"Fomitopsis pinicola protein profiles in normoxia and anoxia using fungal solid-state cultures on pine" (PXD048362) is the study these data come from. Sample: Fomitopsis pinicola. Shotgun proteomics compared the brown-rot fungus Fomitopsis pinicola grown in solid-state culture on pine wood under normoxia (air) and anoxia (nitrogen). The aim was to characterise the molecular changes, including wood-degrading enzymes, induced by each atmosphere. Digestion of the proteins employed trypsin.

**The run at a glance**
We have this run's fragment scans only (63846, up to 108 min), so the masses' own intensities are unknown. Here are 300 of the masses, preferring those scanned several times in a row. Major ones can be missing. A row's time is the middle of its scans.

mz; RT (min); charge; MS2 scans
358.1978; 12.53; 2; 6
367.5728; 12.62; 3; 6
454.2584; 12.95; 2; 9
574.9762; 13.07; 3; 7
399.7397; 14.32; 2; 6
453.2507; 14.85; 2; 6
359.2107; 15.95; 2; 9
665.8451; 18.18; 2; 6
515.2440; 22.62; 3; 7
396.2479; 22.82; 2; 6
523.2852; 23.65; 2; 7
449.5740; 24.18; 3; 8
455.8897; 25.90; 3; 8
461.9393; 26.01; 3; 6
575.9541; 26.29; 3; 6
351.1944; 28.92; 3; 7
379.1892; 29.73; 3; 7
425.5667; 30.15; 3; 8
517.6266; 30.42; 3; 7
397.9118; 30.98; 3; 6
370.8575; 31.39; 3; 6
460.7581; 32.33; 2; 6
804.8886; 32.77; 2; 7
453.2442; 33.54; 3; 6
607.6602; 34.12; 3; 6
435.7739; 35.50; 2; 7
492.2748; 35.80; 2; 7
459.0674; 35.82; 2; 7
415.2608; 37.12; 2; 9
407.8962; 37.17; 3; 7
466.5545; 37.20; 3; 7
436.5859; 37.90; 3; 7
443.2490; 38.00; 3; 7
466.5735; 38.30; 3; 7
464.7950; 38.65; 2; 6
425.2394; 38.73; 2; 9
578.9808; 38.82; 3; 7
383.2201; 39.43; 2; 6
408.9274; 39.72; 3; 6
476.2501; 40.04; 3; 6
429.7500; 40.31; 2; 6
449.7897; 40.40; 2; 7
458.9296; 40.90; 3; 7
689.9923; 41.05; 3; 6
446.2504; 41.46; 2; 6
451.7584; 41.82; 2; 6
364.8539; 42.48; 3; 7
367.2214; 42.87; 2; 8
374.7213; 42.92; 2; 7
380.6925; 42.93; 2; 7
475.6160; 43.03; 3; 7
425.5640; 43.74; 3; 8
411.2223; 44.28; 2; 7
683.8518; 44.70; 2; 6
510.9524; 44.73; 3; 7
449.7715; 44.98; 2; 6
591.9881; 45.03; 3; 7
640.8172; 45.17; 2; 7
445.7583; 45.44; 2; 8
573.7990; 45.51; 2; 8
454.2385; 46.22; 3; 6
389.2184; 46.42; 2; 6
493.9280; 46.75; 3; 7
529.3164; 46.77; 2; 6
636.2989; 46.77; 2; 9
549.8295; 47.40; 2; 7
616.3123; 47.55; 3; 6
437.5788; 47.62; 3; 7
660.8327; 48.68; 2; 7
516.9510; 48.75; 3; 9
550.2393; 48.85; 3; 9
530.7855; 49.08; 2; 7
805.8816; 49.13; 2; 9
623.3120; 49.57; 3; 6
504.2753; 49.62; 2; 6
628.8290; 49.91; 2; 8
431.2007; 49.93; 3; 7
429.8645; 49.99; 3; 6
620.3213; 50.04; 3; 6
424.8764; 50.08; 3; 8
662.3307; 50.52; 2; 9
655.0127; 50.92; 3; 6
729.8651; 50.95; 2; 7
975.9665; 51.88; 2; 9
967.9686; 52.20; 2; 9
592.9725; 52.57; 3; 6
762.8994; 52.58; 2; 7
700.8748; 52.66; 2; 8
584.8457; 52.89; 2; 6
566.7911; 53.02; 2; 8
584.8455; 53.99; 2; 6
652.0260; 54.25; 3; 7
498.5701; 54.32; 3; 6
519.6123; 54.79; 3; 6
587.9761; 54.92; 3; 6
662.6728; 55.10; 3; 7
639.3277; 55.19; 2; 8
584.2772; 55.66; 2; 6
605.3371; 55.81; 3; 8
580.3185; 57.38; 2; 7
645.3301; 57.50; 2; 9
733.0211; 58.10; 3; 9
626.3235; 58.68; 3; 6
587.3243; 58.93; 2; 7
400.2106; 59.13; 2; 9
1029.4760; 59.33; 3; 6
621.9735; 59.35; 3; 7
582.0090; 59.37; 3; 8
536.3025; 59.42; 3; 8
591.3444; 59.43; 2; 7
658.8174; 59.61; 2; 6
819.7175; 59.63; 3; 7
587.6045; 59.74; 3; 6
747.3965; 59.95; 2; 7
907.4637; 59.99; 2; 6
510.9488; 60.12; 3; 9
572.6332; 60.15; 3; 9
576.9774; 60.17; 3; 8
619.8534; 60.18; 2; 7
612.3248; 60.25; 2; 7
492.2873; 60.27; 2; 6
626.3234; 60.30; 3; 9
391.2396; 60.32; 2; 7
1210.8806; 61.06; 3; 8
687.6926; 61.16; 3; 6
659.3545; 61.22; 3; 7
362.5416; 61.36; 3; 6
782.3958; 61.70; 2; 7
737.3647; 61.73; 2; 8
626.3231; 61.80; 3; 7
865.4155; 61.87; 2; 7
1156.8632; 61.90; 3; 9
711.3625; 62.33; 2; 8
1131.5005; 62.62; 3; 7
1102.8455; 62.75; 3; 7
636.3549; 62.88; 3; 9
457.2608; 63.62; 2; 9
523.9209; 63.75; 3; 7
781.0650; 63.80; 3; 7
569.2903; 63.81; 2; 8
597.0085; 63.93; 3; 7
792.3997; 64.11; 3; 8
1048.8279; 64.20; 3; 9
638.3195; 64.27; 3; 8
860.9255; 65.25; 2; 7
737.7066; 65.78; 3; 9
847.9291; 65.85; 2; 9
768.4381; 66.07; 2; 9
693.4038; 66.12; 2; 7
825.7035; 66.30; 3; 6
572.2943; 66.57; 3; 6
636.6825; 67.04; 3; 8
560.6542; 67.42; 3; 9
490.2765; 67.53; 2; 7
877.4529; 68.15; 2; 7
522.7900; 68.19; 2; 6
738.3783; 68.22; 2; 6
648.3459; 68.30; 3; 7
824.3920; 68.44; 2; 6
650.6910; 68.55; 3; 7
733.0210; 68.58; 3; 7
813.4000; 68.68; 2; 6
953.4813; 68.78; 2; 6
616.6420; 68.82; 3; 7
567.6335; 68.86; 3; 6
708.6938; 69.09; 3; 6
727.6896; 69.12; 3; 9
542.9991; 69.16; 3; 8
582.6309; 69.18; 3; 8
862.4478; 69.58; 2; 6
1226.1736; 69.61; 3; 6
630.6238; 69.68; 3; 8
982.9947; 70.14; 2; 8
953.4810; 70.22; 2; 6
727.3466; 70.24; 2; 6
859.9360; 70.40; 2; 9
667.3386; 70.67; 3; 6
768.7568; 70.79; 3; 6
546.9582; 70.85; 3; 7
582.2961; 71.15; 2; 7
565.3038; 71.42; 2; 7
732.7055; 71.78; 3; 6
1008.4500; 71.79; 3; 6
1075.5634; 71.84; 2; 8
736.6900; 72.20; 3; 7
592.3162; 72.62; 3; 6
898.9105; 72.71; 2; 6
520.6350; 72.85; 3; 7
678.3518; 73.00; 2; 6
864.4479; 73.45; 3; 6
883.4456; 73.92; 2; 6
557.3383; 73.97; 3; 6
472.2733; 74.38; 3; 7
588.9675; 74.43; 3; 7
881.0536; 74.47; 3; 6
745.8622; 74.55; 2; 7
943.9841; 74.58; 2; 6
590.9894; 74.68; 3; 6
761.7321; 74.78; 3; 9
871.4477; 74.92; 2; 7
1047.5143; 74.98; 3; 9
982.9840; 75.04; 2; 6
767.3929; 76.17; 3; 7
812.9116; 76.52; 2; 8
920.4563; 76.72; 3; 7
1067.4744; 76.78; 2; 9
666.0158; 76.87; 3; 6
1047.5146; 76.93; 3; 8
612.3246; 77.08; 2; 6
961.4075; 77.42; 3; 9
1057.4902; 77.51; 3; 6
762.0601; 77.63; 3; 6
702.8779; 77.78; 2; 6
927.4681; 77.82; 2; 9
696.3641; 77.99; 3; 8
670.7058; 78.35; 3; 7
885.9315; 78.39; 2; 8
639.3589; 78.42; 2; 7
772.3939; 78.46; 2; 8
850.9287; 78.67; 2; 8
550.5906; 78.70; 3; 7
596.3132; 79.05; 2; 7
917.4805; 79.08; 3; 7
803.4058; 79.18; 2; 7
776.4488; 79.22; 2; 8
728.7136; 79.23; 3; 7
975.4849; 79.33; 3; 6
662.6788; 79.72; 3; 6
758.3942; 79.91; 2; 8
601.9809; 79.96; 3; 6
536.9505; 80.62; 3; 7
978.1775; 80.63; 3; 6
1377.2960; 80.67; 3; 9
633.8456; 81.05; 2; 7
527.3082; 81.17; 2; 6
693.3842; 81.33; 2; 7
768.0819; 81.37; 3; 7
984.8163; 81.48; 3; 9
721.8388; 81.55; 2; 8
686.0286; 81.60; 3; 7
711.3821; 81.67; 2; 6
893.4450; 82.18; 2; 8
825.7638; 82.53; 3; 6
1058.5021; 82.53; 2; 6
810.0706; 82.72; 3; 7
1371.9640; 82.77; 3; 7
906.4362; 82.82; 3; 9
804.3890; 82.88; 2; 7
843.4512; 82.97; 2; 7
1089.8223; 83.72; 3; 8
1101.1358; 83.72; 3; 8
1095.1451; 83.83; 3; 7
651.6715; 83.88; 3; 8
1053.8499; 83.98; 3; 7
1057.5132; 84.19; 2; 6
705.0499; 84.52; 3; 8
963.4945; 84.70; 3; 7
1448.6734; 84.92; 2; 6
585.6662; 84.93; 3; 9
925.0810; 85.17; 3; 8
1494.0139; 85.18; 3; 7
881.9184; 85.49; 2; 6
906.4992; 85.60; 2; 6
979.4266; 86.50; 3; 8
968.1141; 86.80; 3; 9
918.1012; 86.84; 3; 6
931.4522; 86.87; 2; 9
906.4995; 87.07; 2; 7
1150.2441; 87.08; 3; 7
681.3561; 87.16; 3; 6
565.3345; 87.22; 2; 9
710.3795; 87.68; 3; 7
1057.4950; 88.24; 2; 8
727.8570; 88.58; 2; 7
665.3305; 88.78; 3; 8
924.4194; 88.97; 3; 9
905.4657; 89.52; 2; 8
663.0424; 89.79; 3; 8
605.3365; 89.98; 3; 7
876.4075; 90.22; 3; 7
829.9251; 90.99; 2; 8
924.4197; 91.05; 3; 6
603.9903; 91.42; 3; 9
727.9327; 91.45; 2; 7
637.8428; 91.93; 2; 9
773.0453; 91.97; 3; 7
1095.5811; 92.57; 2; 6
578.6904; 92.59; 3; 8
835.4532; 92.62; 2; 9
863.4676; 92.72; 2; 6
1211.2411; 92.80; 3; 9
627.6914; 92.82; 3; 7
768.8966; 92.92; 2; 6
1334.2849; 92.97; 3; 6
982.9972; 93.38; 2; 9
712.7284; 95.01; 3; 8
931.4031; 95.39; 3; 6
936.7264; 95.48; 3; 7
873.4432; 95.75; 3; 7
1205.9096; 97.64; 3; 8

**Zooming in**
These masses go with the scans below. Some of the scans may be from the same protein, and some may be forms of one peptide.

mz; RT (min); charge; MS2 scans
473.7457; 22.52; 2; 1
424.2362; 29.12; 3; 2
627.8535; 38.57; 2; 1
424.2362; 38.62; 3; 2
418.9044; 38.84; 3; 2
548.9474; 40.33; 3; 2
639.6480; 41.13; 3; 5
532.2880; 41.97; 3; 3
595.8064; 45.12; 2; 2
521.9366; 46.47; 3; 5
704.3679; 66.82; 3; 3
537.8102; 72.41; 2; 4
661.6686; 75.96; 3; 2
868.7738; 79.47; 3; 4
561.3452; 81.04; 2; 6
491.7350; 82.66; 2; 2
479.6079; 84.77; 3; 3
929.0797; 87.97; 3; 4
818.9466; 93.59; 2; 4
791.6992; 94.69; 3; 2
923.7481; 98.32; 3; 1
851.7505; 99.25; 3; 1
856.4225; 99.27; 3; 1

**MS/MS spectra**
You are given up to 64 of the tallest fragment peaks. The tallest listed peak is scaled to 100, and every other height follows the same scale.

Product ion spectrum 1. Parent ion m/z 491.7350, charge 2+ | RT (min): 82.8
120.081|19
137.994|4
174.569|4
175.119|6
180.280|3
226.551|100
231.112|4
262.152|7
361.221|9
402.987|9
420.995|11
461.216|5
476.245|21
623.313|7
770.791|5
Peak labels: 175.119: y1 +R; 262.152: y2 +S; 361.221: y3 +V; 476.245: y4 +D; 623.313: y5 +F; 231.112: a2; 120.081: F immonium
Best hit: (pyro)-QFTFDVSR
Probability: 99%
Runners-up: none in contention
Protein: Cytochrome P450 (FOMPIDRAFT_132141, S8F2E8, Fomitopsis schrenkii)

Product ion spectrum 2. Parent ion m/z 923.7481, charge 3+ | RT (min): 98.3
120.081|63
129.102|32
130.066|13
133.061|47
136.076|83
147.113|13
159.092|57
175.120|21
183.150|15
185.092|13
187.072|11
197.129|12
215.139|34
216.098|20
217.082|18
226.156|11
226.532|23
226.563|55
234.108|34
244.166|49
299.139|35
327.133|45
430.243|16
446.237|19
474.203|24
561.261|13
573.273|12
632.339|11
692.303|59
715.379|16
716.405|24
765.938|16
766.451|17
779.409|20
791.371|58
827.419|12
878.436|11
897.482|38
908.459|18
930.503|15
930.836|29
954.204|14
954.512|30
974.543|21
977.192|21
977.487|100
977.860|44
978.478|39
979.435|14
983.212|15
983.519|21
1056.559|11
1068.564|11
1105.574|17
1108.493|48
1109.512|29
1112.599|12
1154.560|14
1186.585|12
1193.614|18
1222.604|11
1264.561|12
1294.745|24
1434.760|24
Peak labels: 175.120: y1 +R; 446.237: y4 +EAA; 561.261: y5 +D; 692.303: y6 +M; 791.371: y7 +V; 1108.493: y9 +MW; 215.139: a2; 136.076: Y immonium; 159.092: W immonium
Best hit: ELGENWSDKPNDYLMWVMDEAAR
Probability: 90%
Runners-up: none in contention
Protein: Cytochrome P450 (FOMPIDRAFT_132141, S8F2E8, Fomitopsis schrenkii)

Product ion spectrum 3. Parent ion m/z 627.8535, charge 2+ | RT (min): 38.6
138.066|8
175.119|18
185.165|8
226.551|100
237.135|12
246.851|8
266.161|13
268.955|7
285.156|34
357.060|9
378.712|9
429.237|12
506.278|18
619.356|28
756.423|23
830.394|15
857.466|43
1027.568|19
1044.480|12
Peak labels: 175.119: y1 +R; 506.278: y4 +TVM; 619.356: y5 +I; 756.423: y6 +H; 378.712: y6^2; 857.466: y7 +T; 429.237: y7^2; 1027.568: y9 +GI; 285.156: b3 +LNG
Best hit: LNGITHITVMR
Probability: 99%
Runners-up: none in contention
Protein: Cytochrome P450 (FOMPIDRAFT_132141, S8F2E8, Fomitopsis schrenkii)

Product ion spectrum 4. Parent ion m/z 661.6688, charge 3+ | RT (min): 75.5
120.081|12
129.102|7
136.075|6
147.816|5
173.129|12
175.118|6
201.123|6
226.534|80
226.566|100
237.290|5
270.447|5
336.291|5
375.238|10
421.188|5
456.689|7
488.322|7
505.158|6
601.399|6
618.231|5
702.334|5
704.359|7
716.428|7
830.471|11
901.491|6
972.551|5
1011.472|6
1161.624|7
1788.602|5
Peak labels: 175.118: y1 +R; 375.238: y3 +SI; 488.322: y4 +I; 601.399: y5 +L; 716.428: y6 +D; 830.471: y7 +N; 972.551: y9 +AA; 1011.472: b10; 120.081: F immonium
Best hit: VPDSHADFAAAANDLISIR
Probability: 90%
Runners-up: none in contention
Protein: Cytochrome P450 (FOMPIDRAFT_132141, S8F2E8, Fomitopsis schrenkii)

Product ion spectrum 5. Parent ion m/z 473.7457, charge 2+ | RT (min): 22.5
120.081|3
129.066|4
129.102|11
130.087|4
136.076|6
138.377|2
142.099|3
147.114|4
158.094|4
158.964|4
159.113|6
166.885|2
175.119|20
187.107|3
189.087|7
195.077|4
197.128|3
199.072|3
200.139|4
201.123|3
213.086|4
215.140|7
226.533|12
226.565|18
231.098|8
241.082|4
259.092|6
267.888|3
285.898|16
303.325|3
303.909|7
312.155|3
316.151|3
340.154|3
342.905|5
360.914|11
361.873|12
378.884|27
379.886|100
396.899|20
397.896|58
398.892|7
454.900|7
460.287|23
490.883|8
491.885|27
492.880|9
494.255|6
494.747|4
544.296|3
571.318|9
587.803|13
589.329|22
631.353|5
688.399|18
Peak labels: 175.119: y1 +R; 460.287: y4 +SVV; 589.329: y5 +E; 688.399: y6 +V; 259.092: b2 +EE; 158.094: y1-NH3; 571.318: y5-H2O; 241.082: b2-H2O; 340.154: b3-H2O; 231.098: a2
Best hit: EEVESVVR
Probability: 98%
Runners-up: none in contention
Protein: Cytochrome P450 (FOMPIDRAFT_132141, S8F2E8, Fomitopsis schrenkii)

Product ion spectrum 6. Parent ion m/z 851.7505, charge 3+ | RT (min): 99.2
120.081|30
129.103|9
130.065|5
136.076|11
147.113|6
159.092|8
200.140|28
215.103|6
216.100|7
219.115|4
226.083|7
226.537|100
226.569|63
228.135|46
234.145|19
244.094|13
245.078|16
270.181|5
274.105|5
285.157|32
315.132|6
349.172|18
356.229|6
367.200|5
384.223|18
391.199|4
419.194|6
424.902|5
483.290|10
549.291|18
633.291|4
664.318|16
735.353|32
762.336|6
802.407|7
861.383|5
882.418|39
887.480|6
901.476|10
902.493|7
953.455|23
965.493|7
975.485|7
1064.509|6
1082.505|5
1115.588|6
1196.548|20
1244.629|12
Peak labels: 147.113: y1 +K; 234.145: y2 +S; 349.172: y3 +D; 549.291: y5 +SI; 664.318: y6 +D; 735.353: y7 +A; 882.418: y8 +F; 953.455: y9 +A; 1082.505: y10 +E; 1196.548: y11 +N; 228.135: b2 +NL; 285.157: b3 +G; 384.223: b4 +V; 483.290: b5 +V; 802.407: b8 +FGD; 901.476: b9 +V; 1115.588: b11 +VD; 1244.629: b12 +E; 129.103: y1-H2O; 1064.509: y10-H2O; 367.200: b4-NH3; 200.140: a2; 356.229: a4; 215.103: internal-DV; 216.100: internal-NE-CO; 219.115: internal-AF; 226.083: internal-NE-H2O; 244.094: internal-NE; 245.078: internal-DE; 270.181: internal-LGV; 274.105: internal-ADS; 315.132: internal-NEA; 419.194: internal-VFGD; 120.081: F immonium
Best hit: NLGVVFGDVVDEINEAFADSIDSK
Probability: 99%
Runners-up: none in contention
Protein: Cytochrome P450 (FOMPIDRAFT_132141, S8F2E8, Fomitopsis schrenkii)

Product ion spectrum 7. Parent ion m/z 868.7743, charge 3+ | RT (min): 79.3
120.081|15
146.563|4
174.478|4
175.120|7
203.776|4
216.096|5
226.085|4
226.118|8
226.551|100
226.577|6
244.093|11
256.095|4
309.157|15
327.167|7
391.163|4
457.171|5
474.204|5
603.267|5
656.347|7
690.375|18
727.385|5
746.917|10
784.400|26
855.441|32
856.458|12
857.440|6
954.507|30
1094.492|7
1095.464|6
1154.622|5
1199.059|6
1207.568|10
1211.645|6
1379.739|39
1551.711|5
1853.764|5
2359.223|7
Peak labels: 175.120: y1 +R; 656.347: y6; 727.385: y7 +A; 784.400: y8 +G; 855.441: y9 +A; 954.507: y10 +V; 1154.622: y12 +TV; 1211.645: y13 +G; 1379.739: y15 +PA; 690.375: y15^2; 746.917: y16^2 +I; 244.093: b2 +QD; 391.163: b3 +F; 1551.711: b15; 226.085: b2-H2O; 474.204: b4-H2O; 1094.492: b10-H2O; 1095.464: b10-NH3; 1207.568: b11-H2O; 216.096: a2; 226.118: internal-PAG; 327.167: internal-PAGT; 120.081: F immonium
Best hit: QDFTLSDGTFIPAGTVVAGAATATHR
Probability: 99%
Runners-up: none in contention
Protein: Cytochrome P450 (FOMPIDRAFT_132141, S8F2E8, Fomitopsis schrenkii)

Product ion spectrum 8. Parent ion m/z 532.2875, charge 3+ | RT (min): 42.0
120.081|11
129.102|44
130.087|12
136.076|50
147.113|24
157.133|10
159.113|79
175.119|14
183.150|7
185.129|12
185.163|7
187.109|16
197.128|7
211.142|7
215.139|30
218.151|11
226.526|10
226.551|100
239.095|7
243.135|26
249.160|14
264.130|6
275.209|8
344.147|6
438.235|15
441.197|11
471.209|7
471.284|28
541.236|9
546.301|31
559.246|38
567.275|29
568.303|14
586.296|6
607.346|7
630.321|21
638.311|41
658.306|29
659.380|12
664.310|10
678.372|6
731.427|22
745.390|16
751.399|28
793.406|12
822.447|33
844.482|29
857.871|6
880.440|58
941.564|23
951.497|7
Peak labels: 147.113: y1 +K; 218.151: y2 +A; 438.235: y4 +GY; 567.275: y5 +E; 638.311: y6 +A; 751.399: y7 +L; 745.390: b7; 129.102: y1-H2O; 130.087: y1-NH3; 249.160: a2; 136.076: Y immonium
Best hit: LYKDAPGVLAEGYAK
Probability: 99%
Runners-up: none in contention
Protein: Cytochrome P450 (FOMPIDRAFT_132141, S8F2E8, Fomitopsis schrenkii)

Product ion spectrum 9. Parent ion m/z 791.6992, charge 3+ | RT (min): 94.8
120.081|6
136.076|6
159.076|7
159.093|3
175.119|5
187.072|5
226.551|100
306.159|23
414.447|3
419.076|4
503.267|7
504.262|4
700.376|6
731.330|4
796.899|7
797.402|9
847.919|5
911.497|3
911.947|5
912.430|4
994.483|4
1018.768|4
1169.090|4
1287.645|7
Peak labels: 175.119: y1 +R; 306.159: y2 +M; 503.267: y8^2; 796.899: y13^2; 911.947: y15^2 +ET; 187.072: b2 +DA; 159.076: a2; 700.376: internal-PLRFAD; 120.081: F immonium; 136.076: Y immonium; 797.402: y13^2 iso1
Best hit: DASNYETPEVFDPLRFADMR
Probability: 90%
Runners-up: none in contention
Protein: Cytochrome P450 (FOMPIDRAFT_132141, S8F2E8, Fomitopsis schrenkii)

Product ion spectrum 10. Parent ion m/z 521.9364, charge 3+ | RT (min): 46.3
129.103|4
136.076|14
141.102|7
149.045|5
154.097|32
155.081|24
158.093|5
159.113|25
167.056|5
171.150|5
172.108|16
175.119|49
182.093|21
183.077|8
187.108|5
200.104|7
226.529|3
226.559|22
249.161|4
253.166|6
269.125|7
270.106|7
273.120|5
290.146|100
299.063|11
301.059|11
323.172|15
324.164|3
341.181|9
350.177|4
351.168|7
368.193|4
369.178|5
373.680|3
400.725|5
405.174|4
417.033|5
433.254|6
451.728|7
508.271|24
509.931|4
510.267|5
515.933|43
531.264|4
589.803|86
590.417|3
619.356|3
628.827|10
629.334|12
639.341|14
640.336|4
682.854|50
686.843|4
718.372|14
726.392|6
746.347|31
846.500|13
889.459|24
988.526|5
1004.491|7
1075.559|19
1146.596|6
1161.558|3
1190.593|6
Peak labels: 175.119: y1 +R; 290.146: y2 +D; 405.174: y3 +D; 746.347: y6 +PMI; 373.680: y6^2; 451.728: y7^2 +R; 508.271: y8^2 +L; 589.803: y9^2 +Y; 639.341: y10^2 +V; 682.854: y11^2 +S; 718.372: y12^2 +A; 200.104: b2 +QA; 158.093: y1-NH3; 273.120: y2-NH3; 182.093: b2-H2O; 183.077: b2-NH3; 269.125: b3-H2O; 270.106: b3-NH3; 368.193: b4-H2O; 369.178: b4-NH3; 400.725: b7-H2O^2; 628.827: b11-H2O^2; 172.108: a2; 515.933: p-H2O^3; 159.113: internal-SV-CO; 187.108: internal-SV; 433.254: internal-YLR; 136.076: Y immonium; 629.334: b11-H2O^2 iso1
Best hit: QASVYLRPMIDDR
Probability: 99%
Runners-up: none in contention
Protein: Cytochrome P450 (FOMPIDRAFT_132141, S8F2E8, Fomitopsis schrenkii)

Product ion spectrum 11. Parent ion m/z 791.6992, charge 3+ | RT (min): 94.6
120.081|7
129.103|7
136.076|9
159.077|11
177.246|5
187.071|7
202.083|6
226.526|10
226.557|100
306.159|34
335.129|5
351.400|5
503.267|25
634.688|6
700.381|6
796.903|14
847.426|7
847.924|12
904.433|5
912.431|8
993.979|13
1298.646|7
Same precursor as scan 9 and at about the same time. Recurring here: scan 9's b2, y2, y8^2 and y13^2.
Peak labels: 306.159: y2 +MR; 503.267: y8^2; 796.903: y13^2; 847.426: y14^2 +T; 187.071: b2 +DA; 159.077: a2; 700.381: internal-PLRFAD; 120.081: F immonium; 136.076: Y immonium; 847.924: y14^2 iso1
Best hit: DASNYETPEVFDPLRFADMR
Probability: 90%
Runners-up: none in contention
Protein: Cytochrome P450 (FOMPIDRAFT_132141, S8F2E8, Fomitopsis schrenkii)

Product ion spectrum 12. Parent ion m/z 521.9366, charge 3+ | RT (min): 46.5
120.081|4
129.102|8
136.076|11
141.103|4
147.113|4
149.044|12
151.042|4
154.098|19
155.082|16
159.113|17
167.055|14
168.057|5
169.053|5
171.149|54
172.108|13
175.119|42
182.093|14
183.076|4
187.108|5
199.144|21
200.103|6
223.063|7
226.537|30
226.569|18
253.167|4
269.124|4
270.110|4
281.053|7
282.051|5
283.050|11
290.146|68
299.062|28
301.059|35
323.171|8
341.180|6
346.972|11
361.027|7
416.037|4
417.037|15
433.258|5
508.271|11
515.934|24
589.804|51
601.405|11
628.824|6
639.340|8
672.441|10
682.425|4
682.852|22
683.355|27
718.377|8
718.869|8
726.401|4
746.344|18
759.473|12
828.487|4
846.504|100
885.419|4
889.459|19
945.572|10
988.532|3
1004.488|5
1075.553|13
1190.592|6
The same precursor as scan 10 and at about the same time. Recurring here: that scan's y1, y2, y6, y8^2, y9^2, y10^2, y11^2 and y12^2.
Peak labels: 175.119: y1 +R; 290.146: y2 +D; 746.344: y6; 508.271: y8^2 +LR; 589.804: y9^2 +Y; 639.340: y10^2 +V; 682.852: y11^2 +S; 718.377: y12^2 +A; 200.103: b2 +QA; 885.419: y7-NH3; 182.093: b2-H2O; 183.076: b2-NH3; 269.124: b3-H2O; 270.110: b3-NH3; 628.824: b11-H2O^2; 172.108: a2; 515.934: p-H2O^3; 433.258: internal-YLR; 136.076: Y immonium; 683.355: y11^2 iso1
Best hit: QASVYLRPMIDDR
Probability: 99%
Runners-up: none in contention
Protein: Cytochrome P450 (FOMPIDRAFT_132141, S8F2E8, Fomitopsis schrenkii)
Looks chimeric with: VVSSASIILR/2 at m/z 522.82, with 199.144: b2; 601.405: y5; 672.441: y6; 759.473: y7; 846.504: y8; 945.572: y9

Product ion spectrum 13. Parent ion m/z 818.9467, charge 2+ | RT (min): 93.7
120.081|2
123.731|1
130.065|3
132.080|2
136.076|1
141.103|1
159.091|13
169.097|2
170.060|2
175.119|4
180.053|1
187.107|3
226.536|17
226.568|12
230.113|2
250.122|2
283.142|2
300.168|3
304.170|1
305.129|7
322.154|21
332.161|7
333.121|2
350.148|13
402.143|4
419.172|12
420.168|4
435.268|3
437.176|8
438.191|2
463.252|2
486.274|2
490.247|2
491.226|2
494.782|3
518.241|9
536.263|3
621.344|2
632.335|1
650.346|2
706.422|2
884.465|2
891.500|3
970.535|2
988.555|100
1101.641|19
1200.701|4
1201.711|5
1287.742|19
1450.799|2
Peak labels: 175.119: y1 +R; 435.268: y3 +LF; 706.422: y6 +ATV; 891.500: y8 +AN; 988.555: y9 +P; 494.782: y9^2; 1101.641: y10 +I; 1200.701: y11 +V; 1287.742: y12 +S; 1450.799: y13 +Y; 350.148: b2 +WY; 437.176: b3 +S; 970.535: y9-H2O; 486.274: y9-NH3^2; 419.172: b3-H2O; 518.241: b4-H2O; 322.154: a2; 141.103: internal-PA-CO; 169.097: internal-PA; 187.107: internal-SV; 463.252: internal-YSVI; 120.081: F immonium; 136.076: Y immonium; 159.091: W immonium; 1201.711: y11 iso1
Best hit: WYSVIPANATVLFR
Probability: 99%
Runners-up: none in contention
Protein: Cytochrome P450 (FOMPIDRAFT_132141, S8F2E8, Fomitopsis schrenkii)

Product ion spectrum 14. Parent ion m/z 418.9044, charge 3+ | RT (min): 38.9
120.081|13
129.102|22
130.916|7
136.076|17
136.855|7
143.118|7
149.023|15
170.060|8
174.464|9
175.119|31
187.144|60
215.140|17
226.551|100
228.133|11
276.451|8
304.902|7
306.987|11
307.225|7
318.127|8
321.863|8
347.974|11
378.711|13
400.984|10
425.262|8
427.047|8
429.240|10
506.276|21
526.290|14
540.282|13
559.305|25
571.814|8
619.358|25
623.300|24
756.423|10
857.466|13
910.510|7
The same neutral mass as scan 3, in a different charge state and at about the same time. Shared peaks include that scan's y1, y4, y5, y6, y6^2, y7 and y7^2.
Peak labels: 175.119: y1 +R; 506.276: y4 +TVM; 619.358: y5 +I; 756.423: y6 +H; 378.711: y6^2; 857.466: y7 +T; 429.240: y7^2; 228.133: b2 +LN
Best hit: LNGITHITVMR
Probability: 99%
Runners-up: none in contention
Protein: Cytochrome P450 (FOMPIDRAFT_132141, S8F2E8, Fomitopsis schrenkii)

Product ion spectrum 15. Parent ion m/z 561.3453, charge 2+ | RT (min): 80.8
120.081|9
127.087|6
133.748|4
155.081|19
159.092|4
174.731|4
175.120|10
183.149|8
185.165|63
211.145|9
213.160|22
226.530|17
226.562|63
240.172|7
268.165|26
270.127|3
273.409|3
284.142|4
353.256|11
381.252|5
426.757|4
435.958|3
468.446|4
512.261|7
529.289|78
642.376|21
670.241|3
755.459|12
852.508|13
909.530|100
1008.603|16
Peak labels: 175.120: y1 +R; 529.289: y4 +PWA; 642.376: y5 +L; 755.459: y6 +L; 852.508: y7 +P; 426.757: y7^2; 909.530: y8 +G; 1008.603: y9 +V; 213.160: b2 +IV; 512.261: y4-NH3; 185.165: a2; 127.087: internal-GP-CO; 155.081: internal-GP; 183.149: internal-PL-CO; 211.145: internal-PL; 268.165: internal-GPL; 284.142: internal-PW; 381.252: internal-GPLL; 159.092: W immonium
Best hit: IVGPLLPWAR
Probability: 99%
Runners-up: none in contention
Protein: Cytochrome P450 (FOMPIDRAFT_132141, S8F2E8, Fomitopsis schrenkii)

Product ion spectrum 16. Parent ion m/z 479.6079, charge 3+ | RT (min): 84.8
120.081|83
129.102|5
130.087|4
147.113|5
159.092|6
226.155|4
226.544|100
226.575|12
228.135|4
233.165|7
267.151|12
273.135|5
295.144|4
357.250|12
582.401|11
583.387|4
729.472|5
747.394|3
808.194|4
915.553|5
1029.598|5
Peak labels: 147.113: y1 +K; 357.250: y3 +PL; 582.401: y5 +PK; 729.472: y6 +F; 915.553: y7 +W; 1029.598: y8 +N; 295.144: b2 +FF; 129.102: y1-H2O; 130.087: y1-NH3; 267.151: a2; 226.155: internal-PK; 228.135: internal-LN; 120.081: F immonium; 159.092: W immonium
Best hit: FFLNWFPKPLK
Probability: 99%
Runners-up: none in contention
Protein: Cytochrome P450 (FOMPIDRAFT_132141, S8F2E8, Fomitopsis schrenkii)

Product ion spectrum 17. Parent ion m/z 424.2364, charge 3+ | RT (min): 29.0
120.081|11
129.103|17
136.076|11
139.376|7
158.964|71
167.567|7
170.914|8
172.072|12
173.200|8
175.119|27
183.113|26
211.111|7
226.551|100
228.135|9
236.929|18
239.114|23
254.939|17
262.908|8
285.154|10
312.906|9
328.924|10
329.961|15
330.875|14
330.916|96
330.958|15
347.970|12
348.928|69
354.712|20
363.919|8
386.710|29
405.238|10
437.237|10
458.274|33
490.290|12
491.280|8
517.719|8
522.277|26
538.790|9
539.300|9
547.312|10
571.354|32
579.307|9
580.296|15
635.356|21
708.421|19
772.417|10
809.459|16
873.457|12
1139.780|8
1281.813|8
Relative to scan 3, this peptide measures about 15.99 Da heavier. Recurring here: scan 3's b3 and y1. Shifted by that mass, divided by the ion's charge: that scan's y4 to 522.277, y5 to 635.356, y6 to 772.417, y6^2 to 386.710, y7 to 873.457.
Peak labels: 175.119: y1 +R; 522.277: y4 +TVM(ox); 635.356: y5 +I; 772.417: y6 +H; 386.710: y6^2; 873.457: y7 +T; 437.237: y7^2; 579.307: y10^2 +NGI; 228.135: b2 +LN; 285.154: b3 +G; 458.274: y4-CH4SO; 571.354: y5-CH4SO; 708.421: y6-CH4SO; 354.712: y6-CH4SO^2; 809.459: y7-CH4SO; 405.238: y7-CH4SO^2; 547.312: y10-CH4SO^2; 211.111: b2-NH3
Best hit: LNGITHITVM(ox)R
Probability: 99%
Runners-up: none in contention
Protein: Cytochrome P450 (FOMPIDRAFT_132141, S8F2E8, Fomitopsis schrenkii)

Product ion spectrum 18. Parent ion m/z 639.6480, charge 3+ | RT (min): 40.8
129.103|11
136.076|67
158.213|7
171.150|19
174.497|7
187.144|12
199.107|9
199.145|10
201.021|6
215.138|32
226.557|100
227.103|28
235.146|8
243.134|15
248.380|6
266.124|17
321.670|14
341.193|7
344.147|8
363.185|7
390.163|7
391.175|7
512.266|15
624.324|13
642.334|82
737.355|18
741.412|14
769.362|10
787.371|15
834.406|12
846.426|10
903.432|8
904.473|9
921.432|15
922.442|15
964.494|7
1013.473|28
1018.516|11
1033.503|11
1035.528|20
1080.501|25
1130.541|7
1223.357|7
Peak labels: 341.193: y3 +HGK; 642.334: y6 +PFG; 321.670: y6^2; 741.412: y7 +V; 904.473: y8 +Y; 1033.503: y9 +E; 1130.541: y10 +P; 266.124: b2 +HQ; 512.266: b4 +FV; 787.371: b7 +STS; 1013.473: b9 +PE; 129.103: y1-H2O; 769.362: b7-H2O; 390.163: internal-PEY; 136.076: Y immonium
Best hit: HQFVSTSPEYVPFGHGK
Probability: 99%
Runners-up: none in contention
Protein: Cytochrome P450 (FOMPIDRAFT_132141, S8F2E8, Fomitopsis schrenkii)

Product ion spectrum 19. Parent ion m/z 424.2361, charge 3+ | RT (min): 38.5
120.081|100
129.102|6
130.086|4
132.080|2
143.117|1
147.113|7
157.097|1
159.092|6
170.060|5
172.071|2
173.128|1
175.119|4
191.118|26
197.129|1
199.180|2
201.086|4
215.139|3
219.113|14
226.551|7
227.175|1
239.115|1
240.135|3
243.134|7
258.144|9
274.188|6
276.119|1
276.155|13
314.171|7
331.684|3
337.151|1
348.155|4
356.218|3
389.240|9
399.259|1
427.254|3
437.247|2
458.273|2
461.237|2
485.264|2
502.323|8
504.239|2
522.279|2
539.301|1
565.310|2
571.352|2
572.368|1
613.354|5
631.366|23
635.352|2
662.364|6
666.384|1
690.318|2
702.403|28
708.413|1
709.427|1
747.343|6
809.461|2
The same precursor as scan 17, but 10 min later. Recurring here: that scan's y1, y4 and y5.
Peak labels: 175.119: y1 +R; 522.279: y4 +TVM(ox); 635.352: y5 +I; 458.273: y4-CH4SO; 571.352: y5-CH4SO; 708.413: y6-CH4SO; 809.461: y7-CH4SO; 485.264: y8-NH3^2
Best hit: LNGITHITVM(ox)R
Probability: 90%
Runners-up: none in contention
Protein: Cytochrome P450 (FOMPIDRAFT_132141, S8F2E8, Fomitopsis schrenkii)

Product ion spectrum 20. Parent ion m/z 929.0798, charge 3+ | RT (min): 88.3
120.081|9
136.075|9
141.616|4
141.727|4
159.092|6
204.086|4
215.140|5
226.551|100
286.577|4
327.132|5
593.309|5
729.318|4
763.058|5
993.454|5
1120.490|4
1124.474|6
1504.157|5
Peak labels: 993.454: y8; 1124.474: y9 +M; 729.318: b6; 215.140: a2; 136.075: Y immonium; 159.092: W immonium
Best hit: ELGENWSDKPNDYLMWVM(ox)DEAAR
Probability: 55%
Runners-up: ELGENWSDKPNDYLM(ox)WVMDEAAR (5%)
The peaks do not settle the modification site.
Protein: Cytochrome P450 (FOMPIDRAFT_132141, S8F2E8, Fomitopsis schrenkii), if the peptide is right

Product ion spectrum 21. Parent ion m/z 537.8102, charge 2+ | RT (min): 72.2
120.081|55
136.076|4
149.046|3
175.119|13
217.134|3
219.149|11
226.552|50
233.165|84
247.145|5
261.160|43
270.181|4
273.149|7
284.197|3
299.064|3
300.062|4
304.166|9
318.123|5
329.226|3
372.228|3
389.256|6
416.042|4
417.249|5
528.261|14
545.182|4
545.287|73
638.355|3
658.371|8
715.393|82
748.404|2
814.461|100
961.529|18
Peak labels: 175.119: y1 +R; 545.287: y4 +PLC(cam); 273.149: y4^2; 658.371: y5 +L; 715.393: y6 +G; 814.461: y7 +V; 961.529: y8 +F; 261.160: b2 +IF; 417.249: b4 +VG; 318.123: y2-NH3; 528.261: y4-NH3; 233.165: a2; 389.256: a4; 219.149: internal-FV-CO; 247.145: internal-FV; 270.181: internal-VGL; 304.166: internal-FVG; 120.081: F immonium
Best hit: IFVGLPLC(cam)R
Probability: 75%
Runners-up: LFVGLPLC(cam)R (25%)
Mass alone cannot separate the I and L versions.
Protein: Cytochrome P450 (FOMPIDRAFT_132141, S8F2E8, Fomitopsis schrenkii)

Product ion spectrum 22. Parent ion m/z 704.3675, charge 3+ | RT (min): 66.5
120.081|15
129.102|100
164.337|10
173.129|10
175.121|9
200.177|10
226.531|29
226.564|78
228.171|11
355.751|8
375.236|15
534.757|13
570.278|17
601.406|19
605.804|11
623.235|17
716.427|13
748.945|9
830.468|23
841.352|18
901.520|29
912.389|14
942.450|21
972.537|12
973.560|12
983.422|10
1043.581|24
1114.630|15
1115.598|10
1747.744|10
Relative to scan 4, this peptide measures about 128.10 Da heavier. Recurring here: that scan's y1, y3, y5, y6, y7 and y9.
Peak labels: 175.121: y1 +R; 375.236: y3 +SI; 601.406: y5 +LI; 716.427: y6 +D; 830.468: y7 +N; 901.520: y8 +A; 972.537: y9 +A; 1043.581: y10 +A; 1114.630: y11 +A; 942.450: y18^2; 228.171: b2 +KV; 534.757: b10^2; 570.278: b11^2 +A; 605.804: b12^2 +A; 200.177: a2; 120.081: F immonium
Best hit: KVPDSHADFAAAANDLISIR
Probability: 99%
Runners-up: none in contention
Protein: Cytochrome P450 (FOMPIDRAFT_132141, S8F2E8, Fomitopsis schrenkii)

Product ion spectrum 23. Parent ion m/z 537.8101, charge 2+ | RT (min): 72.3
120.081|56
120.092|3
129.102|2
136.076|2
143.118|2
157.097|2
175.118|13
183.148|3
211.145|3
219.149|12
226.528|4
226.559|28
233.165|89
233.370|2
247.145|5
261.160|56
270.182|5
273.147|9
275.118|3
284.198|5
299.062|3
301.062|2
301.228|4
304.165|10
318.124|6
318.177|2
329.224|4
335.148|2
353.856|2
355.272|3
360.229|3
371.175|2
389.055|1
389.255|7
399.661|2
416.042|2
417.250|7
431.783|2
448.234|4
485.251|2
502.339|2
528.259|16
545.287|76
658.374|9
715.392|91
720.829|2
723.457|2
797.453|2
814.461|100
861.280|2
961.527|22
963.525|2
Peak labels: 175.118: y1 +R; 335.148: y2 +C(cam); 448.234: y3 +L; 545.287: y4 +P; 273.147: y4^2; 658.374: y5 +L; 715.392: y6 +G; 814.461: y7 +V; 961.527: y8 +F; 261.160: b2 +IF; 360.229: b3 +V; 417.250: b4 +G; 318.124: y2-NH3; 528.259: y4-NH3; 233.165: a2; 389.255: a4; 129.102: internal-VG-CO; 157.097: internal-VG; 183.148: internal-LP-CO; 211.145: internal-LP; 219.149: internal-FV-CO; 247.145: internal-FV; 270.182: internal-VGL; 304.165: internal-FVG; 371.175: internal-PLC(cam); 120.081: F immonium
Best hit: IFVGLPLC(cam)R
Probability: 75%
Runners-up: LFVGLPLC(cam)R (25%)
Mass alone cannot separate the I and L versions.
Protein: Cytochrome P450 (FOMPIDRAFT_132141, S8F2E8, Fomitopsis schrenkii)

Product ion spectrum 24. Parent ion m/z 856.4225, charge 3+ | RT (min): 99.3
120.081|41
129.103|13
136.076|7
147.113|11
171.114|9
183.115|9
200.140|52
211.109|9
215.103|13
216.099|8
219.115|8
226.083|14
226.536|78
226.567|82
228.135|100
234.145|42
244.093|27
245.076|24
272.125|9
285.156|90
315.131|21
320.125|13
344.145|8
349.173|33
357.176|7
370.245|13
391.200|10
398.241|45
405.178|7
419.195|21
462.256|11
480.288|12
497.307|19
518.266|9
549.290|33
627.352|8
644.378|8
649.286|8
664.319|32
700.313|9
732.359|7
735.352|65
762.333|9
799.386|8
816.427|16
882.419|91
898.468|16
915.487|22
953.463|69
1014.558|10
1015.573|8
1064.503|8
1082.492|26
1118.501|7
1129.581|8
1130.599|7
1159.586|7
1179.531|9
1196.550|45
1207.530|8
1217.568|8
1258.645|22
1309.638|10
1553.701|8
Peak labels: none made
Best hit: unknown

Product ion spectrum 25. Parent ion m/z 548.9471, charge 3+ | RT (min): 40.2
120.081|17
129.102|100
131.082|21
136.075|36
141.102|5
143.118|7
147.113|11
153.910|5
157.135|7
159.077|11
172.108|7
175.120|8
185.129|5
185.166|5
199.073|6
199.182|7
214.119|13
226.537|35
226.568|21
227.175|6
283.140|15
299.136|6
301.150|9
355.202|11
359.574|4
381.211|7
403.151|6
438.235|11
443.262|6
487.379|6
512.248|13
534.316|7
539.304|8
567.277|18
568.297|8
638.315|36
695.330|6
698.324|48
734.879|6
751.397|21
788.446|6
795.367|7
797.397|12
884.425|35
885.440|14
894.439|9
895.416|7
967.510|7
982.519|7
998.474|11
Peak labels: 147.113: y1 +K; 381.211: y3 +YA; 438.235: y4 +G; 567.277: y5 +E; 638.315: y6 +A; 751.397: y7 +L; 795.367: b7; 894.439: b8 +V; 129.102: y1-H2O; 299.136: a2; 136.075: Y immonium
Best hit: YYKDAPGVLAEGYAK
Probability: 98%
Runners-up: none in contention
Protein: a variant or close relative of Cytochrome P450 (FOMPIDRAFT_132141, S8F2E8, Fomitopsis schrenkii)
Looks chimeric with: VNSVWSSYR/2 at m/z 549.27, with 175.120: y1; 214.119: b2; 301.150: b3; 512.248: y4; 698.324: y5; 797.397: y6; 884.425: y7; 998.474: y8

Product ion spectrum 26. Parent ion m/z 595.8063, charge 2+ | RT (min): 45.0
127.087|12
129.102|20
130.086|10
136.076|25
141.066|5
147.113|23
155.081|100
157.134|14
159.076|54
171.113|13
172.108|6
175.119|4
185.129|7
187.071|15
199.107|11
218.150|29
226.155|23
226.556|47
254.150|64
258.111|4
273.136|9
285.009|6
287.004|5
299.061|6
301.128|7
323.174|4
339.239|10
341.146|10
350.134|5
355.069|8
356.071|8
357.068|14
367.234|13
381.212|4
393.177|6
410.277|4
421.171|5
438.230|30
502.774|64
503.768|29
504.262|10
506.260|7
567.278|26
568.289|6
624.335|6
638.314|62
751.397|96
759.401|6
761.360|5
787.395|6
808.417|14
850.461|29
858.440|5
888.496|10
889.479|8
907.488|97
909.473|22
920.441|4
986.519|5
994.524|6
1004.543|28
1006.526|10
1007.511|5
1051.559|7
Against scan 8, the neutral mass is about 404.24 Da lighter. The peaks in common include that scan's y1, y2, y4, y5, y6 and y7. Shifted by that mass: scan 8's b7 to 341.146 (b4 here).
Peak labels: 147.113: y1 +K; 218.150: y2 +A; 381.212: y3 +Y; 438.230: y4 +G; 567.278: y5 +E; 638.314: y6 +A; 751.397: y7 +L; 850.461: y8 +V; 907.488: y9 +G; 1004.543: y10 +P; 502.774: y10^2; 187.071: b2 +DA; 341.146: b4 +PG; 624.335: b7 +VLA; 129.102: y1-H2O; 130.086: y1-NH3; 889.479: y9-H2O; 159.076: a2; 127.087: internal-PG-CO; 155.081: internal-PG; 157.134: internal-LA-CO; 185.129: internal-LA; 254.150: internal-PGV; 350.134: internal-EGY; 367.234: internal-PGVL; 421.171: internal-AEGY; 136.076: Y immonium
Best hit: DAPGVLAEGYAK
Probability: 99%
Runners-up: none in contention
Protein: Cytochrome P450 (FOMPIDRAFT_132141, S8F2E8, Fomitopsis schrenkii)

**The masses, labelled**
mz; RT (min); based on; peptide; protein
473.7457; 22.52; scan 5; EEVESVVR; Cytochrome P450 (S8F2E8)
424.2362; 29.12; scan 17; LNGITHITVM(ox)R; Cytochrome P450 (S8F2E8)
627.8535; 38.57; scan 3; LNGITHITVMR; Cytochrome P450 (S8F2E8)
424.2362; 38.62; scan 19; LNGITHITVM(ox)R; Cytochrome P450 (S8F2E8)
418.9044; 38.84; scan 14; LNGITHITVMR; Cytochrome P450 (S8F2E8)
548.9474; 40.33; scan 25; YYKDAPGVLAEGYAK; a variant or close relative of Cytochrome P450 (S8F2E8)
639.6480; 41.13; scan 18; HQFVSTSPEYVPFGHGK; Cytochrome P450 (S8F2E8)
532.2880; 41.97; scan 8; LYKDAPGVLAEGYAK; Cytochrome P450 (S8F2E8)
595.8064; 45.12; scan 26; DAPGVLAEGYAK; Cytochrome P450 (S8F2E8)
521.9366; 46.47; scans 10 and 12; QASVYLRPMIDDR; Cytochrome P450 (S8F2E8)
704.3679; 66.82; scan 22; KVPDSHADFAAAANDLISIR; Cytochrome P450 (S8F2E8)
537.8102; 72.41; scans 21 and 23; IFVGLPLC(cam)R (I or L uncertain); Cytochrome P450 (S8F2E8)
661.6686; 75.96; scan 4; VPDSHADFAAAANDLISIR; Cytochrome P450 (S8F2E8)
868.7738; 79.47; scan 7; QDFTLSDGTFIPAGTVVAGAATATHR; Cytochrome P450 (S8F2E8)
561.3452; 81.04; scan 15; IVGPLLPWAR; Cytochrome P450 (S8F2E8)
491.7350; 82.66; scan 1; (pyro)-QFTFDVSR; Cytochrome P450 (S8F2E8)
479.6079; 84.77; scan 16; FFLNWFPKPLK; Cytochrome P450 (S8F2E8)
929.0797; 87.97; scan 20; ELGENWSDKPNDYLMWVM(ox)DEAAR (uncertain); Cytochrome P450 (S8F2E8), if the peptide is right
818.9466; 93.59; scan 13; WYSVIPANATVLFR; Cytochrome P450 (S8F2E8)
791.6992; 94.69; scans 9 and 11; DASNYETPEVFDPLRFADMR; Cytochrome P450 (S8F2E8)
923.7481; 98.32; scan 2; ELGENWSDKPNDYLMWVMDEAAR; Cytochrome P450 (S8F2E8)
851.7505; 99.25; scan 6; NLGVVFGDVVDEINEAFADSIDSK; Cytochrome P450 (S8F2E8)
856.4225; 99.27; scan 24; unassigned; -

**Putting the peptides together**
- Scans 1, 2, 3, 4, 5, 6, 7, 8, 9, 10, 11, 12, 13, 14, 15, 16, 17, 18, 19, 21, 22, 23, 25 and 26: 18 peptides of Cytochrome P450 (FOMPIDRAFT_132141, S8F2E8, Fomitopsis schrenkii) or of its close relatives. Scan 20 may belong here too.